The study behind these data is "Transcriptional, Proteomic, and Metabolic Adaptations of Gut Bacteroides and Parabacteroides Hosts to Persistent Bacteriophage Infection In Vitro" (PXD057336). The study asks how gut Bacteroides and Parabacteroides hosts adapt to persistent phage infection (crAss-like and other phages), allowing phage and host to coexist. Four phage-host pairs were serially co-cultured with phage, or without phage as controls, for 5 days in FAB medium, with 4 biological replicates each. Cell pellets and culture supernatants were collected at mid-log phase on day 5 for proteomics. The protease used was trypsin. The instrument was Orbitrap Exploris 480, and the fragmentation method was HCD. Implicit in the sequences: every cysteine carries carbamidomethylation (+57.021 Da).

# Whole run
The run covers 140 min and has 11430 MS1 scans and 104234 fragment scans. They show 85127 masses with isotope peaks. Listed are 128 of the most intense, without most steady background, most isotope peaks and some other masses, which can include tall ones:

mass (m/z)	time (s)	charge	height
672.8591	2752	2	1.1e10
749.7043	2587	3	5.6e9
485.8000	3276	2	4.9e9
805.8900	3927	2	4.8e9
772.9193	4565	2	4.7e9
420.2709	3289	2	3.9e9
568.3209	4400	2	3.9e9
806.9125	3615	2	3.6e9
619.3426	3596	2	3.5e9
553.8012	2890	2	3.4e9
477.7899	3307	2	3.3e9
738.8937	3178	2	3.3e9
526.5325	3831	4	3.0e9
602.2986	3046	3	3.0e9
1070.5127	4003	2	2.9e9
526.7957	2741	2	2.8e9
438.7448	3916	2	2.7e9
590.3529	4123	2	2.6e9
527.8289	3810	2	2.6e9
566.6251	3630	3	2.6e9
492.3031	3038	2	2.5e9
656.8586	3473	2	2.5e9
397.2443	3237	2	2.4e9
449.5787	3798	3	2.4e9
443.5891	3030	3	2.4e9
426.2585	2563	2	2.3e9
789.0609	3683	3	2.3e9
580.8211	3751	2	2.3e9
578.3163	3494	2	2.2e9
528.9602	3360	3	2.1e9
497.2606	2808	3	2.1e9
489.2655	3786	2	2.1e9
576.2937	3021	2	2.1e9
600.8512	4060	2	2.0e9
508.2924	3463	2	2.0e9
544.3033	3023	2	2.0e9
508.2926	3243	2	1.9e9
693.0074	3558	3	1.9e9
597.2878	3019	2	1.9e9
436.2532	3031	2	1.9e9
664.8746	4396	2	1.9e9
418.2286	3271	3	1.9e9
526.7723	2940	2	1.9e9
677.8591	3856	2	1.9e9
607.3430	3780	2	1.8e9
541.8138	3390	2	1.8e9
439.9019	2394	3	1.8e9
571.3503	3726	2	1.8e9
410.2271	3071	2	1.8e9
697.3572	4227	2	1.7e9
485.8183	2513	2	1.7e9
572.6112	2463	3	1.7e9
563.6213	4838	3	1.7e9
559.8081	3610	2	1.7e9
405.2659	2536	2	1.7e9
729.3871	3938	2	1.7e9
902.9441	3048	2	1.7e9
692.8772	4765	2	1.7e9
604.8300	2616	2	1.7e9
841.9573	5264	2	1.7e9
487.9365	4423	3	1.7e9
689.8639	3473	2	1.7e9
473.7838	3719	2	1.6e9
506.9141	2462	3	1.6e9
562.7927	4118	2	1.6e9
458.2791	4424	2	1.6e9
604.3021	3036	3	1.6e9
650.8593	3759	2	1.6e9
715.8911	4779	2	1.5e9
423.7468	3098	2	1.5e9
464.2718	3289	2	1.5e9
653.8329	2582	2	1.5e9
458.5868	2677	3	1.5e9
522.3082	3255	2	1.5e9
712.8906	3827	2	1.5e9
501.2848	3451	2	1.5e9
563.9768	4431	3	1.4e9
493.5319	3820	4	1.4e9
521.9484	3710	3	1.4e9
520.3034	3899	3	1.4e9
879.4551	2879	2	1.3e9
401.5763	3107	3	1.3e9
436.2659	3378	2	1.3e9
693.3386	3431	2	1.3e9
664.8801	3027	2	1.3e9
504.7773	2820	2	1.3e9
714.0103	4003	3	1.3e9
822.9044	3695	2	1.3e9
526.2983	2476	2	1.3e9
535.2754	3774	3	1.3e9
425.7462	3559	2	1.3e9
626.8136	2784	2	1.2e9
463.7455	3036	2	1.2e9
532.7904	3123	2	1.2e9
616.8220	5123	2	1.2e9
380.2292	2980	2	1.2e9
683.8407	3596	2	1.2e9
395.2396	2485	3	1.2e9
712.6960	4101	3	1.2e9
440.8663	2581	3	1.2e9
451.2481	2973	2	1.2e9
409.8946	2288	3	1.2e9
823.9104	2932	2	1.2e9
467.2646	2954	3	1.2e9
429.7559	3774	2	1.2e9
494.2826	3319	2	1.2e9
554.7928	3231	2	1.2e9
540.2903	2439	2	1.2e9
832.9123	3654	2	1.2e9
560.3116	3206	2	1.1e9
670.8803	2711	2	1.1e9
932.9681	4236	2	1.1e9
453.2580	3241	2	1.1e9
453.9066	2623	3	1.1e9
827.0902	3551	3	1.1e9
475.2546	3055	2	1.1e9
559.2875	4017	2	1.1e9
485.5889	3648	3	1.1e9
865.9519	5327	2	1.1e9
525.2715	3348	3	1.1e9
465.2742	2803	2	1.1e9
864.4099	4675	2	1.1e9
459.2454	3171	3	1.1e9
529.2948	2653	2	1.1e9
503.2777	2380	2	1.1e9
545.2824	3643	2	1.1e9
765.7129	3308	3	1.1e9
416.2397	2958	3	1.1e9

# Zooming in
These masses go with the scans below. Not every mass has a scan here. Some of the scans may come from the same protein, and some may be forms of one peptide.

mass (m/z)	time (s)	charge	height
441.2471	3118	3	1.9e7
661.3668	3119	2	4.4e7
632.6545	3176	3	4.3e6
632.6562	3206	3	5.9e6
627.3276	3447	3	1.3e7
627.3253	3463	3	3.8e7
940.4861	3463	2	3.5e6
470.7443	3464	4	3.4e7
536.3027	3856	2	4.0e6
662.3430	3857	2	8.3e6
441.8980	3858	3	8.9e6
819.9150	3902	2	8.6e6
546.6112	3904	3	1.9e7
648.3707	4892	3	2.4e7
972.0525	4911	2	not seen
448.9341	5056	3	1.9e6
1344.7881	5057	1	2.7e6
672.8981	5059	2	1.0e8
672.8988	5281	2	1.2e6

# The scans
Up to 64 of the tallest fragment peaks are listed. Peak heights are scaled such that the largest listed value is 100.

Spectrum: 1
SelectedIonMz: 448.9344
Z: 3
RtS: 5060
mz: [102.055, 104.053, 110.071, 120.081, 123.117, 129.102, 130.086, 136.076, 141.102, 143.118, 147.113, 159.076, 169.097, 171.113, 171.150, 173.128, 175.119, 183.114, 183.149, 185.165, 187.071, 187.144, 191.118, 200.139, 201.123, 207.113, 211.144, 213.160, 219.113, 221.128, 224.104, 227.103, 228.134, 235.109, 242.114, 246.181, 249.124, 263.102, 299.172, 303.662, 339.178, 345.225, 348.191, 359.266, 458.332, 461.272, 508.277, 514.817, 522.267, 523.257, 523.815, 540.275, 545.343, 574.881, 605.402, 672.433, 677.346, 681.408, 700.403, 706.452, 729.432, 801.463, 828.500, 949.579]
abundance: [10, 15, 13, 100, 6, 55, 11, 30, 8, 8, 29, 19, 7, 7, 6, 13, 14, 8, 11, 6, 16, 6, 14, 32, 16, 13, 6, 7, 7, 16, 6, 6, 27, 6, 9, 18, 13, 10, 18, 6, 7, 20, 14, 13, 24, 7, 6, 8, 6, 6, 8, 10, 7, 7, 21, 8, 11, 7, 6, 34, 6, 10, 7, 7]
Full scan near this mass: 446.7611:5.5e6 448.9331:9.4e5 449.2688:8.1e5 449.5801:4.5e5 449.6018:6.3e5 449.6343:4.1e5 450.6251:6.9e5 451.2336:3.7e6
Match: NLAPSGVTFVIVK
ID confidence: 99%
From: Phosphoserine aminotransferase (serC, A0A139L7C4, Bacteroides intestinalis)
Matched peaks: 120.081: imm F | 129.102: y1-H2O | 130.086: y1-NH3 | 141.102: int. AP-CO | 147.113: y1 | 169.097: int. AP | 173.128: int. VT-CO | 183.114: int. VT-H2O | 185.165: int. VI-CO | 200.139: a2 | 201.123: int. VT | 213.160: int. VI | 221.128: int. TF-CO | 224.104: int. PSG-H2O | 228.134: b2 | 242.114: int. PSG | 246.181: y2 | 249.124: int. TF | 299.172: b3 | 348.191: int. VTF | 359.266: y3 | 458.332: y4 | 461.272: int. TFVI | 522.267: b6-H2O | 523.815: y10 2+ | 540.275: b6 | 605.402: y5 | 706.452: y6 | 949.579: y9

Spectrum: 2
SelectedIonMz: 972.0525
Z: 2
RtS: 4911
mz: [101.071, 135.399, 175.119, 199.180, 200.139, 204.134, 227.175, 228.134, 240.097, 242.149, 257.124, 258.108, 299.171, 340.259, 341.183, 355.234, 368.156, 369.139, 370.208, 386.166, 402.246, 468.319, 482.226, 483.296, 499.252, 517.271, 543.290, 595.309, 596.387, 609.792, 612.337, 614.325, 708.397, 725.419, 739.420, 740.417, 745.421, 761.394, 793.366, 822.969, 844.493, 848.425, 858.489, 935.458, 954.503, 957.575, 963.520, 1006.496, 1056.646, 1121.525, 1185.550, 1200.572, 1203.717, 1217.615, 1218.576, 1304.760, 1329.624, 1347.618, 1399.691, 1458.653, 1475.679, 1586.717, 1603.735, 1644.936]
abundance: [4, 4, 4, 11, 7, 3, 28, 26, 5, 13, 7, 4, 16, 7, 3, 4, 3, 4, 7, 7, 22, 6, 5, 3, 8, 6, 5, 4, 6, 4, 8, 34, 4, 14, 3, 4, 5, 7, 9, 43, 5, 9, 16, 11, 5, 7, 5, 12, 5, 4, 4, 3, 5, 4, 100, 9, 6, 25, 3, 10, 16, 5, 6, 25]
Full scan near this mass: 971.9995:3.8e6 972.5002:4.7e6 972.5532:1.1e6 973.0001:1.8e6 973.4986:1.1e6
Compared with scan 1, this peptide measures about 598.31 Da heavier. The peaks in common include that scan's b2 and b3. Moved by the same mass: that scan's y1 to 745.421 (y7 here), y2 to 844.493 (y8 here), y3 to 957.575 (y9 here), y4 to 1056.646 (y10 here), y5 to 1203.717 (y11 here).
Match: NLAPSGVTFVIVKNDALGK
ID confidence: 99%
From: Phosphoserine aminotransferase (serC, A0A139L7C4, Bacteroides intestinalis)
Matched peaks: 200.139: a2 | 204.134: y2 | 228.134: b2 | 242.149: int. ALG | 299.171: b3 | 341.183: int. PSGV | 745.421: y7 | 822.969: y16 2+ | 844.493: y8 | 858.489: y17 2+ | 957.575: y9 | 1056.646: y10 | 1203.717: y11 | 1304.760: y12 | 1644.936: y16

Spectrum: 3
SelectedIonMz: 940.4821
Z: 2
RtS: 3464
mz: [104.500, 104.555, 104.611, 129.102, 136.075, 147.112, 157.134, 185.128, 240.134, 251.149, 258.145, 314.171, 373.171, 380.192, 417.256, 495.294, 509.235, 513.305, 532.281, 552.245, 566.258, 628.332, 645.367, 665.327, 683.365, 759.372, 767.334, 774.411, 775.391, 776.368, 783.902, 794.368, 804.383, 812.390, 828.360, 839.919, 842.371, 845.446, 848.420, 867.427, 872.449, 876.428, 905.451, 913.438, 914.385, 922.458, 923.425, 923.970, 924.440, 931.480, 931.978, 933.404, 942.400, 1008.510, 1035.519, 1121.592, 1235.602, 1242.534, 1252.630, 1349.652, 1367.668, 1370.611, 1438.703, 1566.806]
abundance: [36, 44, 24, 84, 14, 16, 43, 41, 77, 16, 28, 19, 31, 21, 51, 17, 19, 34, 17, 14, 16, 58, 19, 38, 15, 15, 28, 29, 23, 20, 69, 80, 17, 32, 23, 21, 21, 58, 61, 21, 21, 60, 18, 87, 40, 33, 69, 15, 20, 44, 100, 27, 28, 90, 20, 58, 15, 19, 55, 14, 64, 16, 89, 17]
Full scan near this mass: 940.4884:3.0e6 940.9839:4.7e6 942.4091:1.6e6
Match: AIEKADMLYAEIDRNK
ID confidence: 99%
From: Phosphoserine aminotransferase (serC, A0A139L7C4, Bacteroides intestinalis)
Matched peaks: 129.102: y1-H2O | 136.075: imm Y | 147.112: y1 | 157.134: a2 | 185.128: b2 | 240.134: int. EK-H2O | 258.145: int. EK | 314.171: b3 | 417.256: y3 | 495.294: b5-H2O | 513.305: b5 | 532.281: y4 | 628.332: b6 | 645.367: y5 | 759.372: b7 | 774.411: y6 | 775.391: y13-NH3 2+ | 783.902: y13 2+ | 839.919: y14-NH3 2+ | 845.446: y7 | 848.420: y14 2+ | 867.427: b15 2+ | 872.449: b8 | 931.480: p-H2O 2+ | 931.978: p-NH3 2+ | 1008.510: y8 | 1035.519: b9 | 1121.592: y9 | 1235.602: b11 | 1252.630: y10 | 1349.652: y11-H2O | 1367.668: y11 | 1438.703: y12 | 1566.806: y13

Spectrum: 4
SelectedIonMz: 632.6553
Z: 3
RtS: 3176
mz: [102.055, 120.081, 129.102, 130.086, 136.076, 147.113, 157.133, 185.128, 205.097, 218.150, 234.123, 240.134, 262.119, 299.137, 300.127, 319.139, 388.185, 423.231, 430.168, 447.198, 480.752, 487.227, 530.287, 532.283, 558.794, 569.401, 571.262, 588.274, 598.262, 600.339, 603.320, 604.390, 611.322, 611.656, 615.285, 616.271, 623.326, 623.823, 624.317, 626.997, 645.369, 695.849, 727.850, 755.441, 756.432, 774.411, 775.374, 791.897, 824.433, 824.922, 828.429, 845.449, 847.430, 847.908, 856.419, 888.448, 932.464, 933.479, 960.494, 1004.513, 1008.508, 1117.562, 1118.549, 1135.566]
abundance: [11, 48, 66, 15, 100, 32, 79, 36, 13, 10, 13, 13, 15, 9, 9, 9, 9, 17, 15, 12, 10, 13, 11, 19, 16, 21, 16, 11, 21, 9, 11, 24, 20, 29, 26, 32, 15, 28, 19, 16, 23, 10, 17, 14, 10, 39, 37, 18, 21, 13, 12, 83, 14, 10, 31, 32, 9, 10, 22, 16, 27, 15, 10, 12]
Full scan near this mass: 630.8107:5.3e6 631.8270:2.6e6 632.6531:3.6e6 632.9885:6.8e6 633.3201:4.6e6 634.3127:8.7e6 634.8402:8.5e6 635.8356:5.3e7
Relative to scan 3, this peptide measures about 15.99 Da heavier. The peaks in common include scan 3's b2, y1, y4, y5, y6, y7 and y8. Shifted by that mass, divided by the ion's charge: scan 3's b8 to 888.448, y13 2+ to 791.897, y14 2+ to 856.419.
Match: AIEKADM[+15.9949]LYAEIDRNK
ID confidence: 99%
From: Phosphoserine aminotransferase (serC, A0A139L7C4, Bacteroides intestinalis)
Matched peaks: 102.055: imm E | 129.102: y1-H2O | 130.086: y1-NH3 | 136.076: imm Y | 147.113: y1 | 157.133: a2 | 185.128: b2 | 388.185: b7 2+ | 423.231: y7 2+ | 532.283: y4 | 611.322: p-CH4SO 3+ | 611.656: p-CH4SO 3+ isotope | 645.369: y5 | 695.849: y12-CH4SO 2+ | 727.850: y12 2+ | 774.411: y6 | 791.897: y13 2+ | 828.429: y7-NH3 | 845.449: y7 | 847.908: y14-NH3 2+ | 856.419: y14 2+ | 888.448: b8 | 1008.508: y8

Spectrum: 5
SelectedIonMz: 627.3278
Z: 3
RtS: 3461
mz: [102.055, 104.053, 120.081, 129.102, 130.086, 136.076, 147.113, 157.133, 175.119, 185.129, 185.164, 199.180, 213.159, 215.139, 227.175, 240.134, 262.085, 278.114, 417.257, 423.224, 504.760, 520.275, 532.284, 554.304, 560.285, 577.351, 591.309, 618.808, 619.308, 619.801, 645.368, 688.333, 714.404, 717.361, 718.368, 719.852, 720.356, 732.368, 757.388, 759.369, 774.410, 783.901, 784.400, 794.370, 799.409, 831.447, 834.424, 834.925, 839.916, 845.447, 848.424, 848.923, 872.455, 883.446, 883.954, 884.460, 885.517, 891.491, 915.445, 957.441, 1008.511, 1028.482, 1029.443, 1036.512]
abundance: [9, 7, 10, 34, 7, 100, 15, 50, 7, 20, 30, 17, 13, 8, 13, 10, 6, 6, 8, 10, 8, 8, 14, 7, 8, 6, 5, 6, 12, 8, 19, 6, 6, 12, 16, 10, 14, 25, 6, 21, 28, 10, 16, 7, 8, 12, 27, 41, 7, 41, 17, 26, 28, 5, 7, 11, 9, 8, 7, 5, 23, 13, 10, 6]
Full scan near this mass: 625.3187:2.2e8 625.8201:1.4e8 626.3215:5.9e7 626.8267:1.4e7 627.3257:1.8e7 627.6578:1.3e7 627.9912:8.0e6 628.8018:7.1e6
The same neutral mass as scan 3, at another charge and at about the same time. The peaks in common include scan 3's y3, y4, y5, y6, y7, y8, y13 2+ and y14 2+.
Match: AIEKADMLYAEIDRNK
ID confidence: 90%
From: Phosphoserine aminotransferase (serC, A0A139L7C4, Bacteroides intestinalis)
Matched peaks: 102.055: imm E | 104.053: imm M | 129.102: y1-H2O | 130.086: y1-NH3 | 136.076: imm Y | 147.113: y1 | 157.133: a2 | 185.129: b2 | 417.257: y3 | 423.224: y7 2+ | 504.760: y8 2+ | 532.284: y4 | 645.368: y5 | 719.852: y12 2+ | 720.356: y12 2+ isotope | 757.388: y6-NH3 | 759.369: b7 | 774.410: y6 | 783.901: y13 2+ | 784.400: y13 2+ isotope | 839.916: y14-NH3 2+ | 845.447: y7 | 848.424: y14 2+ | 848.923: y14 2+ isotope | 872.455: b8 | 1008.511: y8

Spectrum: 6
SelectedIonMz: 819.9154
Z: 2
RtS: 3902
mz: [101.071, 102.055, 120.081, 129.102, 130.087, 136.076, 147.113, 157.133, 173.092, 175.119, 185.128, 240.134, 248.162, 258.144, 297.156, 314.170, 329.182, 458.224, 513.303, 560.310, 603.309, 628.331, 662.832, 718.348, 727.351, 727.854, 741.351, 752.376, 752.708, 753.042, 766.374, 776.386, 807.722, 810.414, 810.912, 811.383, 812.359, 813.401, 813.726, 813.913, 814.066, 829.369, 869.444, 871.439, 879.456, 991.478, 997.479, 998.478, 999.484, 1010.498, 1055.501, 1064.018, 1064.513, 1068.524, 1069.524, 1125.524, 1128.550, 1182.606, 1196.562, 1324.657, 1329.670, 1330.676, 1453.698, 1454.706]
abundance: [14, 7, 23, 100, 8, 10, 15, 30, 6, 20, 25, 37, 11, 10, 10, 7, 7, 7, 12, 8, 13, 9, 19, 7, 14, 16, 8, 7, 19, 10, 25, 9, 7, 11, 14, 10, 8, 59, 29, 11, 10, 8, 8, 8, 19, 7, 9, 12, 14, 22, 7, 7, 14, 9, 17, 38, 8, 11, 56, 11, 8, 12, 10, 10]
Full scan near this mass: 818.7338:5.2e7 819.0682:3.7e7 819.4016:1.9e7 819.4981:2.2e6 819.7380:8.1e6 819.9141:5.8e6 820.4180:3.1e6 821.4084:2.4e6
Match: AIEKADMLYAEIDR at M+1
ID confidence: 99%
From: Phosphoserine aminotransferase (serC, A0A139L7C4, Bacteroides intestinalis)
Matched peaks: 102.055: imm E | 136.076: imm Y | 157.133: a2 | 175.119: y1 | 185.128: b2 | 314.170: b3 | 329.182: int. EKA | 513.303: b5 | 603.309: y5 | 628.331: b6 | 662.832: y11 2+ | 718.348: y12-H2O 2+ | 727.351: y12 2+ | 727.854: y12 2+ isotope | 766.374: y6 | 810.414: p-H2O 2+ | 810.912: p-H2O 2+ isotope | 879.456: y7 | 1010.498: y8 | 1125.524: y9 | 1196.562: y10 | 1324.657: y11 | 1330.676: b12-H2O | 1453.698: y12 | 1454.706: y12 isotope

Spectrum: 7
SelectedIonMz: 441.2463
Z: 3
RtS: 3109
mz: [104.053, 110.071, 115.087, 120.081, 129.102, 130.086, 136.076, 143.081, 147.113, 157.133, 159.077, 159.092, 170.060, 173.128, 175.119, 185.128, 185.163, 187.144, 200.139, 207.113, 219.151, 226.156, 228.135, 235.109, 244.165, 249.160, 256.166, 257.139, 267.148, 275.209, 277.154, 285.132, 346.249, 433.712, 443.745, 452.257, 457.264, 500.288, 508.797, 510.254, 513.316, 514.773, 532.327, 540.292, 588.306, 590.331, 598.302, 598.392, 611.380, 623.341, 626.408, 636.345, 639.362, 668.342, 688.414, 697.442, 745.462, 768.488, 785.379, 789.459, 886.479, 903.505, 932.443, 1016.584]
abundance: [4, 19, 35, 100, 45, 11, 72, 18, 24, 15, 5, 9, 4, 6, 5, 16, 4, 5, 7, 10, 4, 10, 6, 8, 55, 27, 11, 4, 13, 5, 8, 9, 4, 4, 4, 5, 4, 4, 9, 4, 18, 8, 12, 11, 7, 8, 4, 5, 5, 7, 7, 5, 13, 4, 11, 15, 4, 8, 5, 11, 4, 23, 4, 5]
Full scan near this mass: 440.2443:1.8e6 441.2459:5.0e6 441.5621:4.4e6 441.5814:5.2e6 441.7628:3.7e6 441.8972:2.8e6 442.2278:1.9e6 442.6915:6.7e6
Match: AAYLNTGVWAKK
ID confidence: 99%
From: Phosphoserine aminotransferase (serC, A0A139L7C4, Bacteroides intestinalis)
Matched peaks: 115.087: a2 | 129.102: y1-H2O | 130.086: y1-NH3 | 136.076: imm Y | 143.081: b2 | 147.113: y1 | 159.092: imm W | 275.209: y2 | 346.249: y3 | 443.745: y8-NH3 2+ | 452.257: y8 2+ | 500.288: y9-NH3 2+ | 508.797: y9 2+ | 532.327: y4 | 588.306: b11 2+ | 590.331: y10 2+ | 688.414: y6 | 789.459: y7 | 886.479: y8-NH3 | 903.505: y8 | 1016.584: y9
Further peaks fit a co-eluting peptide: HFLAAVPK, 2+, precursor 441.76. Ions: 244.165: y2 | 285.132: b2 | 540.292: b5 | 598.392: y6 | 639.362: b6 | 745.462: y7

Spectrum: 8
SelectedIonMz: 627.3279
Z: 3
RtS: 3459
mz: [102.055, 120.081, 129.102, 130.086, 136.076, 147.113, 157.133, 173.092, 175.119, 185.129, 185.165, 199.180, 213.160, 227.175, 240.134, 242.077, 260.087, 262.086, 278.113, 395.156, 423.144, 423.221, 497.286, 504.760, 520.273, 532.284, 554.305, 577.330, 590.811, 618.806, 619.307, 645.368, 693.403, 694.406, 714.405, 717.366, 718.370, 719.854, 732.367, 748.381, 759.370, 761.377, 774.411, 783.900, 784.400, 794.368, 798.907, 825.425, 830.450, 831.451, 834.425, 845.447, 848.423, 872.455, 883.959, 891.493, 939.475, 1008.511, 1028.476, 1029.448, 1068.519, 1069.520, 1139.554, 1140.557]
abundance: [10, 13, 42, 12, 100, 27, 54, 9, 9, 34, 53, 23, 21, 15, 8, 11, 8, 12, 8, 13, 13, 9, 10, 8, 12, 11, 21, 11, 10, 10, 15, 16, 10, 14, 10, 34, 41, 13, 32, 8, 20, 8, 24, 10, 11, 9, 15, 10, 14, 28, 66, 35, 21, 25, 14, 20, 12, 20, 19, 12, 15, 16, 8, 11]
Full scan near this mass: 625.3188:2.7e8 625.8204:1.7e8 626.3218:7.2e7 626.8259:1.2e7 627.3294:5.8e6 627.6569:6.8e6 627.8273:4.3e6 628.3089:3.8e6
Same precursor as scan 5 and at about the same time. Shared peaks include that scan's y5, y6, y7, y8, y8 2+, y12 2+, y13 2+ and y14 2+.
Match: AIEKADMLYAEIDRNK
ID confidence: 90%
From: Phosphoserine aminotransferase (serC, A0A139L7C4, Bacteroides intestinalis)
Matched peaks: 102.055: imm E | 129.102: y1-H2O | 130.086: y1-NH3 | 136.076: imm Y | 147.113: y1 | 157.133: a2 | 185.129: b2 | 504.760: y8 2+ | 532.284: y4 | 645.368: y5 | 719.854: y12 2+ | 759.370: b7 | 774.411: y6 | 783.900: y13 2+ | 784.400: y13 2+ isotope | 845.447: y7 | 848.423: y14 2+ | 872.455: b8 | 1008.511: y8
Further peaks fit a co-eluting peptide: DSGYIYGPGAPR, 2+, precursor 626.80. Ions: 175.119: y1 | 260.087: b3 | 497.286: y5 | 554.305: y6 | 717.366: y7 | 830.450: y8

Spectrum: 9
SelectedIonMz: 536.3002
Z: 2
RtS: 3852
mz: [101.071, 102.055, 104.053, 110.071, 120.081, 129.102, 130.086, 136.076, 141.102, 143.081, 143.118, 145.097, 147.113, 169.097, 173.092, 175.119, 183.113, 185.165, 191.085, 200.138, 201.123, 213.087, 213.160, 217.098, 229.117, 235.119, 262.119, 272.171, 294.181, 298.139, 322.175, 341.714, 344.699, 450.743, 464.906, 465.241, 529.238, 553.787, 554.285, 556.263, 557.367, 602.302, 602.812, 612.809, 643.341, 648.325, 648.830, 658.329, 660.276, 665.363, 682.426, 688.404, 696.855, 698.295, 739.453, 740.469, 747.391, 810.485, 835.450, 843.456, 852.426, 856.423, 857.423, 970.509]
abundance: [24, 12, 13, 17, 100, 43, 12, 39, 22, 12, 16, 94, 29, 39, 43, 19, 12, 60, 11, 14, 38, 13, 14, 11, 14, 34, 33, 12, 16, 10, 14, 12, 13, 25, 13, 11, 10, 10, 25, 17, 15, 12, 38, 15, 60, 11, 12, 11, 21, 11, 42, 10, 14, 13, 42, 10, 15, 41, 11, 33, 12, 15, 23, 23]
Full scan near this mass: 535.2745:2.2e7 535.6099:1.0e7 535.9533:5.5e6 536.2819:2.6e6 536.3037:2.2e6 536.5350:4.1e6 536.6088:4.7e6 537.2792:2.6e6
Match: FNAGPSILPR
ID confidence: 99%
From: Phosphoserine aminotransferase (serC, A0A139L7C4, Bacteroides intestinalis)
Matched peaks: 120.081: imm F | 175.119: y1 | 262.119: b2 | 272.171: y2 | 341.714: y6 2+ | 682.426: y6 | 739.453: y7 | 810.485: y8

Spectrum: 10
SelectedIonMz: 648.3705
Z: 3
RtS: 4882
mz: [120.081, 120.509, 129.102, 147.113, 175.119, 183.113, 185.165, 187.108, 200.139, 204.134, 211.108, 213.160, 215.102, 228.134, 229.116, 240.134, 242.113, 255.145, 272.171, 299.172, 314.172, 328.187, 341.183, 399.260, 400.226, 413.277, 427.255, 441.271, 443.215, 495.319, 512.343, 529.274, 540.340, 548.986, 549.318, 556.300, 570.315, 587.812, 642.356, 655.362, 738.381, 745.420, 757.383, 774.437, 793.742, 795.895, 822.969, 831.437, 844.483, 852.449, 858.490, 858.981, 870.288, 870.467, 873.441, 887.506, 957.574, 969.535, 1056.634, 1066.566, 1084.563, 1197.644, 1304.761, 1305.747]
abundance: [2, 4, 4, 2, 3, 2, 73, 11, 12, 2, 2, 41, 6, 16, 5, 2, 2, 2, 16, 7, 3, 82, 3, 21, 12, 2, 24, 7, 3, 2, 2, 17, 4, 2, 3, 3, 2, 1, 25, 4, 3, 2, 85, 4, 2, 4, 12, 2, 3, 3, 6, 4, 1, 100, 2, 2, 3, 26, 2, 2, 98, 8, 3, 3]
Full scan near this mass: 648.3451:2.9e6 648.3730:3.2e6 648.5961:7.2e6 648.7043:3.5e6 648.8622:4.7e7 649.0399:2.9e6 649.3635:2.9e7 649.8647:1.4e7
The same neutral mass as scan 2, at another charge and at about the same time. Recurring here: scan 2's y2, y7, y8, y9, y10, y12, y16 2+ and y17 2+.
Match: NLAPSGVTFVIVKNDALGK
ID confidence: 90%
From: Phosphoserine aminotransferase (serC, A0A139L7C4, Bacteroides intestinalis)
Matched peaks: 120.081: imm F | 129.102: y1-H2O | 147.113: y1 | 187.108: y2-NH3 | 200.139: a2 | 204.134: y2 | 211.108: b2-NH3 | 228.134: b2 | 299.172: b3 | 548.986: y16 3+ | 549.318: y16 3+ isotope | 642.356: p-H2O 3+ | 745.420: y7 | 774.437: y15 2+ | 822.969: y16 2+ | 844.483: y8 | 858.490: y17 2+ | 957.574: y9 | 1056.634: y10 | 1304.761: y12
Further peaks fit a co-eluting peptide: VLDVIDLEQPR, 2+, precursor 648.86. Ions: 175.119: y1 | 213.160: b2 | 272.171: y2 | 328.187: b3 | 427.255: b4 | 529.274: y4 | 540.340: b5 | 655.362: b6 | 757.383: y6 | 870.467: y7 | 969.535: y8 | 1084.563: y9 | 1197.644: y10

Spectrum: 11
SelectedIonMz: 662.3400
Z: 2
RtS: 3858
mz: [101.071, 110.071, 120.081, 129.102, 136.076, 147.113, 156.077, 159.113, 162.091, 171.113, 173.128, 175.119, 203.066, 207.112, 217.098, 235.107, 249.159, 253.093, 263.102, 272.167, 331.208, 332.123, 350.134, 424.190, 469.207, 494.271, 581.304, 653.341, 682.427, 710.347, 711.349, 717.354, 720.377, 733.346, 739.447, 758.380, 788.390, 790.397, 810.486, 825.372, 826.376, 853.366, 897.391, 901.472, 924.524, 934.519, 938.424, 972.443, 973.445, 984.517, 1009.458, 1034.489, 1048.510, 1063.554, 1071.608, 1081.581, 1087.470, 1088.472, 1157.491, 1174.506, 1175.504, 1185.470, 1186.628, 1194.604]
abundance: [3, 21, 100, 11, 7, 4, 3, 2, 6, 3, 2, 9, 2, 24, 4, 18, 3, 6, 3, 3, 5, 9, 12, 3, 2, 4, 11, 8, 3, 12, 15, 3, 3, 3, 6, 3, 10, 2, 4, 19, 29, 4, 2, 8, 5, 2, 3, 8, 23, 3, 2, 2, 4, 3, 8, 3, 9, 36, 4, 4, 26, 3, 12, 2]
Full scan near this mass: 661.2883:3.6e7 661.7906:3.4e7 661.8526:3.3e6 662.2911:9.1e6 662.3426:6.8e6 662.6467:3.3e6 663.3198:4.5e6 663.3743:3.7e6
Relative to scan 9, this peptide measures about 252.08 Da heavier. The two peak together, so the shorter may have broken off the longer in the ion source. Shared peaks include that scan's y1, y2, y6, y7 and y8.
Match: HN[+0.9840]FNAGPSILPR
ID confidence: 85%
Alternatives: something else [15%]
From: Phosphoserine aminotransferase (serC, A0A139L7C4, Bacteroides intestinalis)
Matched peaks: 110.071: imm H | 120.081: imm F | 175.119: y1 | 253.093: b2 | 272.167: y2 | 653.341: p-H2O 2+ | 682.427: y6 | 739.447: y7 | 810.486: y8 | 924.524: y9 | 1034.489: b10-H2O | 1071.608: y10 | 1186.628: y11

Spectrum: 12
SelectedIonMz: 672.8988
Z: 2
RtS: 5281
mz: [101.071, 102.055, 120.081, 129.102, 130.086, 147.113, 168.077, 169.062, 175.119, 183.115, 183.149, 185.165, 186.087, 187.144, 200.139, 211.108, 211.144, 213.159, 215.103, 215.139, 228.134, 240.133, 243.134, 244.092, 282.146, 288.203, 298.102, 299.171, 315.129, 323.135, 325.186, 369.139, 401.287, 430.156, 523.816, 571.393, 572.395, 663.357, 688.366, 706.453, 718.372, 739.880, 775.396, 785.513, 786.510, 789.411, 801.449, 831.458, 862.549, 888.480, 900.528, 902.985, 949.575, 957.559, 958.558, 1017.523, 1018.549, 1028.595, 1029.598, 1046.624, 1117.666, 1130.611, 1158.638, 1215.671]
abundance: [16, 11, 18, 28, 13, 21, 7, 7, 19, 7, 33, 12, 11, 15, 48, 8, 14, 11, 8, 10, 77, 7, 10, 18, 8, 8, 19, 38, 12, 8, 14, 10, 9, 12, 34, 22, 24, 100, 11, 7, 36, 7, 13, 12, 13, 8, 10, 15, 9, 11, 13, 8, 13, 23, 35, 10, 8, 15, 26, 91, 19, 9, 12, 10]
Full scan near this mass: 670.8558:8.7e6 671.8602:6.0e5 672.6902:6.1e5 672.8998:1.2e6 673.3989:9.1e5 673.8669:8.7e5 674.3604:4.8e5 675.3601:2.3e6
The same neutral mass as scan 1, in a different charge state, but 4 min later. The peaks in common include that scan's b2, b3, y1, y6, y9 and y10 2+.
Match: NLAPSGVTFVIVK
ID confidence: 99%
From: Phosphoserine aminotransferase (serC, A0A139L7C4, Bacteroides intestinalis)
Matched peaks: 120.081: imm F | 129.102: y1-H2O | 130.086: y1-NH3 | 147.113: y1 | 200.139: a2 | 211.108: b2-NH3 | 228.134: b2 | 282.146: b3-NH3 | 299.171: b3 | 523.816: y10 2+ | 706.453: y6 | 949.575: y9 | 1029.598: y10-NH3 | 1046.624: y10 | 1117.666: y11

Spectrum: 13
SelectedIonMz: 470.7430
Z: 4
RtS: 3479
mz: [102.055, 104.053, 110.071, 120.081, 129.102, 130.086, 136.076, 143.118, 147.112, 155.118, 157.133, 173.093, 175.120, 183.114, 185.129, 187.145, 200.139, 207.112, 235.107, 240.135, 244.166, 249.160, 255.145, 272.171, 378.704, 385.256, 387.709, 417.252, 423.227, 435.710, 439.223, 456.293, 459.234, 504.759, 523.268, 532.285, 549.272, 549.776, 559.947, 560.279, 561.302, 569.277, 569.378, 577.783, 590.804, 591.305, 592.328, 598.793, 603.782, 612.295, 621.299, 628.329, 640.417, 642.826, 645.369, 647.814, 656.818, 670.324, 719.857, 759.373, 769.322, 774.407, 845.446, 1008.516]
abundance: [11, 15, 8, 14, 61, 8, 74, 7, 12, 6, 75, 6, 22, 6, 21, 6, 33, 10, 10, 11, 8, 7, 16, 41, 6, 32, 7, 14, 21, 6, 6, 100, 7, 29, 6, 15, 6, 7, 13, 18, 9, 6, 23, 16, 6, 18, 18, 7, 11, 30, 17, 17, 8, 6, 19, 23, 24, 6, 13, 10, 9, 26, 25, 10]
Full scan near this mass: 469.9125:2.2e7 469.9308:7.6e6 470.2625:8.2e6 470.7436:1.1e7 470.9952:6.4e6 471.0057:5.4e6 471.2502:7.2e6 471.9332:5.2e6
Same neutral mass as scan 3, at another charge and at about the same time. Recurring here: scan 3's b7, y1, y3, y4, y5, y6, y7 and y8.
Match: AIEKADMLYAEIDRNK
ID confidence: 99%
From: Phosphoserine aminotransferase (serC, A0A139L7C4, Bacteroides intestinalis)
Matched peaks: 102.055: imm E | 104.053: imm M | 129.102: y1-H2O | 130.086: y1-NH3 | 136.076: imm Y | 147.112: y1 | 157.133: a2 | 185.129: b2 | 378.704: y6-H2O 2+ | 387.709: y6 2+ | 417.252: y3 | 423.227: y7 2+ | 504.759: y8 2+ | 532.285: y4 | 561.302: y9 2+ | 628.329: b6 | 645.369: y5 | 719.857: y12 2+ | 759.373: b7 | 774.407: y6 | 845.446: y7 | 1008.516: y8

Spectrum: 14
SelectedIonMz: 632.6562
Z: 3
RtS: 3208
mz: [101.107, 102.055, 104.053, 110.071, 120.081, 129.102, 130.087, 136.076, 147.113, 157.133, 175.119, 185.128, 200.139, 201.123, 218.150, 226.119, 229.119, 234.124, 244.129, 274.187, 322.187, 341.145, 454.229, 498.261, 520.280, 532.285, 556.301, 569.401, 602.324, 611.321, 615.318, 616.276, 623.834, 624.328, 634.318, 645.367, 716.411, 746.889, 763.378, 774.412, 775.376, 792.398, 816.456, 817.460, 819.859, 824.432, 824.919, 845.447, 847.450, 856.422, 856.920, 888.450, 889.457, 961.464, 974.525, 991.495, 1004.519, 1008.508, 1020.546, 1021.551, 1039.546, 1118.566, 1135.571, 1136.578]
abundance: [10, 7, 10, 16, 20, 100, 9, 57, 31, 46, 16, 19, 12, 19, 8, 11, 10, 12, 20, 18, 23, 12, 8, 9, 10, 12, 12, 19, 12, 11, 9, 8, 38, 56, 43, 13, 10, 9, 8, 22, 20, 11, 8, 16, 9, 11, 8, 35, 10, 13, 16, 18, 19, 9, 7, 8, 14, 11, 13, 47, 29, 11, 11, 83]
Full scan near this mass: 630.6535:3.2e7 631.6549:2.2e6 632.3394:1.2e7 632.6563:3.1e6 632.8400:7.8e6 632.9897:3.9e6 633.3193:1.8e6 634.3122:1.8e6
Same precursor as scan 4. The peaks in common include scan 4's b8, y1, y4, y5, y6, y7, y8 and y14 2+.
Match: AIEKADM[+15.9949]LYAEIDRNK
ID confidence: 99%
From: Phosphoserine aminotransferase (serC, A0A139L7C4, Bacteroides intestinalis)
Matched peaks: 101.107: imm K | 102.055: imm E | 104.053: imm M | 129.102: y1-H2O | 130.087: y1-NH3 | 136.076: imm Y | 147.113: y1 | 157.133: a2 | 185.128: b2 | 244.129: y2-NH3 | 532.285: y4 | 611.321: p-CH4SO 3+ | 645.367: y5 | 774.412: y6 | 845.447: y7 | 856.422: y14 2+ | 856.920: y14 2+ isotope | 888.450: b8 | 889.457: b8 isotope | 991.495: y8-NH3 | 1008.508: y8
Further peaks fit a co-eluting peptide: KDGFTLAQEVR, 2+, precursor 632.34. Ions: 175.119: y1 | 274.187: y2 | 602.324: y5 | 816.456: y7 | 1020.546: y9 | 1135.571: y10

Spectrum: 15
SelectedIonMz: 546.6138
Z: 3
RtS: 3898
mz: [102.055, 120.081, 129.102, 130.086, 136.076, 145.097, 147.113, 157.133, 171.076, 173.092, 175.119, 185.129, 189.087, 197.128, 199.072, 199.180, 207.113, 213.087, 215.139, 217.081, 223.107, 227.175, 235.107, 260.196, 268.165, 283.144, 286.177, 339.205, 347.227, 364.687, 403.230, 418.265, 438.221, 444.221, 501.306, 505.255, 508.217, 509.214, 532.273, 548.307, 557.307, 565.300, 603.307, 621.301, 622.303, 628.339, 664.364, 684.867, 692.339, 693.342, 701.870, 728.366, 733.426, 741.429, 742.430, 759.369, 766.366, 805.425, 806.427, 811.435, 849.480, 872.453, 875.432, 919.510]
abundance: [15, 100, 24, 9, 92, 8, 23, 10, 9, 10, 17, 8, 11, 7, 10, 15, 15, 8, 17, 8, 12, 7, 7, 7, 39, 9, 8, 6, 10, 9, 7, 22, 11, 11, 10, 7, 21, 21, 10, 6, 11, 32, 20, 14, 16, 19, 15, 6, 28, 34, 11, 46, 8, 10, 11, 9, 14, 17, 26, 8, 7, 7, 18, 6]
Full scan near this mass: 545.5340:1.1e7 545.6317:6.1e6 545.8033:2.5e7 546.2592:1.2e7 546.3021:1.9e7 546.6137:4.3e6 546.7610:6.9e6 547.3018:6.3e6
Against scan 13, the neutral mass is about 242.12 Da lighter. Recurring here: scan 13's b2, b6 and b7. Moved by the same mass: scan 13's y6 to 532.273 (y4 here).
Match: AIEKADMLYAEIDR
ID confidence: 99%
From: Phosphoserine aminotransferase (serC, A0A139L7C4, Bacteroides intestinalis)
Matched peaks: 102.055: imm E | 136.076: imm Y | 157.133: a2 | 175.119: y1 | 185.129: b2 | 286.177: a3 | 403.230: y3 | 532.273: y4 | 603.307: y5 | 628.339: b6 | 759.369: b7 | 766.366: y6 | 872.453: b8
Further peaks fit a co-eluting peptide: ESFYM[+15.9949]ASLK, 2+, precursor 546.26. Ions: 147.113: y1 | 217.081: b2 | 260.196: y2 | 347.227: y3 | 418.265: y4 | 565.300: y5 | 728.366: y6 | 875.432: y7

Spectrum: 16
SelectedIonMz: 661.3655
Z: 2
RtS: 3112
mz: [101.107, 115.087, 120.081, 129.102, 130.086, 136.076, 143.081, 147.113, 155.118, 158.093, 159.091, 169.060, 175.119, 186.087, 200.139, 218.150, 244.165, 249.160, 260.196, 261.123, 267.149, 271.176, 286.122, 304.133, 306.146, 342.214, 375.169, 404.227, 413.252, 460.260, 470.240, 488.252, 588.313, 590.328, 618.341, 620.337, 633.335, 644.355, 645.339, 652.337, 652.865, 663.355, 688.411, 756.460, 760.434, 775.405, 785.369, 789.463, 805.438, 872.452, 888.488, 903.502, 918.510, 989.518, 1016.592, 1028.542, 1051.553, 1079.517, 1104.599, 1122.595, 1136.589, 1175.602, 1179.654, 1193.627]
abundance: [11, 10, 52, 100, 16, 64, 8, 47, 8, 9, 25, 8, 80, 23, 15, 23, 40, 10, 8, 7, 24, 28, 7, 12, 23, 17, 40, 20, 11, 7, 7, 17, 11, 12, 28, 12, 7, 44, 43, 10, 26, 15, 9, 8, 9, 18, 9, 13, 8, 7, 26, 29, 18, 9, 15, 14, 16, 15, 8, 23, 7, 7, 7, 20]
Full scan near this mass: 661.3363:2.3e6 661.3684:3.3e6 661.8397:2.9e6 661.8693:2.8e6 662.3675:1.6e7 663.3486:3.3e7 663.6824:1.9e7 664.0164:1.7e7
Match: KAAYLNTGVWAK
ID confidence: 99%
From: Phosphoserine aminotransferase (serC, A0A139L7C4, Bacteroides intestinalis)
Matched peaks: 101.107: a1 | 129.102: y1-H2O | 130.086: y1-NH3 | 136.076: imm Y | 147.113: y1 | 159.091: imm W | 200.139: b2 | 218.150: y2 | 271.176: b3 | 306.146: int. AAY | 404.227: y3 | 588.313: b11 2+ | 775.405: y7 | 888.488: y8 | 918.510: b9 | 1051.553: y9 | 1104.599: b10 | 1122.595: y10 | 1175.602: b11 | 1193.627: y11

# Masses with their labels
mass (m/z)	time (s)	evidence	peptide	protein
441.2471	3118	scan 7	AAYLNTGVWAKK	serC
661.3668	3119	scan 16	KAAYLNTGVWAK	serC
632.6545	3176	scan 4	AIEKADM[+15.9949]LYAEIDRNK	serC
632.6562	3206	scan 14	AIEKADM[+15.9949]LYAEIDRNK	serC
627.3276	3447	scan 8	AIEKADMLYAEIDRNK	serC
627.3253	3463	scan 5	AIEKADMLYAEIDRNK	serC
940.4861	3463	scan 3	AIEKADMLYAEIDRNK	serC
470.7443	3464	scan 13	AIEKADMLYAEIDRNK	serC
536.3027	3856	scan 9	FNAGPSILPR	serC
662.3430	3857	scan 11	HN[+0.9840]FNAGPSILPR	serC
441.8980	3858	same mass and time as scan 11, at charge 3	HN[+0.9840]FNAGPSILPR	serC
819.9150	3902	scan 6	AIEKADMLYAEIDR at M+1	serC
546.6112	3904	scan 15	AIEKADMLYAEIDR	serC
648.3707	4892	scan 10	NLAPSGVTFVIVKNDALGK	serC
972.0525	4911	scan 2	NLAPSGVTFVIVKNDALGK	serC
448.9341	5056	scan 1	NLAPSGVTFVIVK	serC
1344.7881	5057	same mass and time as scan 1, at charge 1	NLAPSGVTFVIVK	serC
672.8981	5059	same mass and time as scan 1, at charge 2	NLAPSGVTFVIVK	serC
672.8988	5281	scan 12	NLAPSGVTFVIVK	serC

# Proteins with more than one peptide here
- Scans 1, 2, 3, 4, 5, 6, 7, 8, 9, 10, 11, 12, 13, 14, 15 and 16: 8 peptides of Phosphoserine aminotransferase (serC, A0A139L7C4, Bacteroides intestinalis). These scans cover residues 4-15, 90-102, 191-209 and 261-276 of its 355 residues.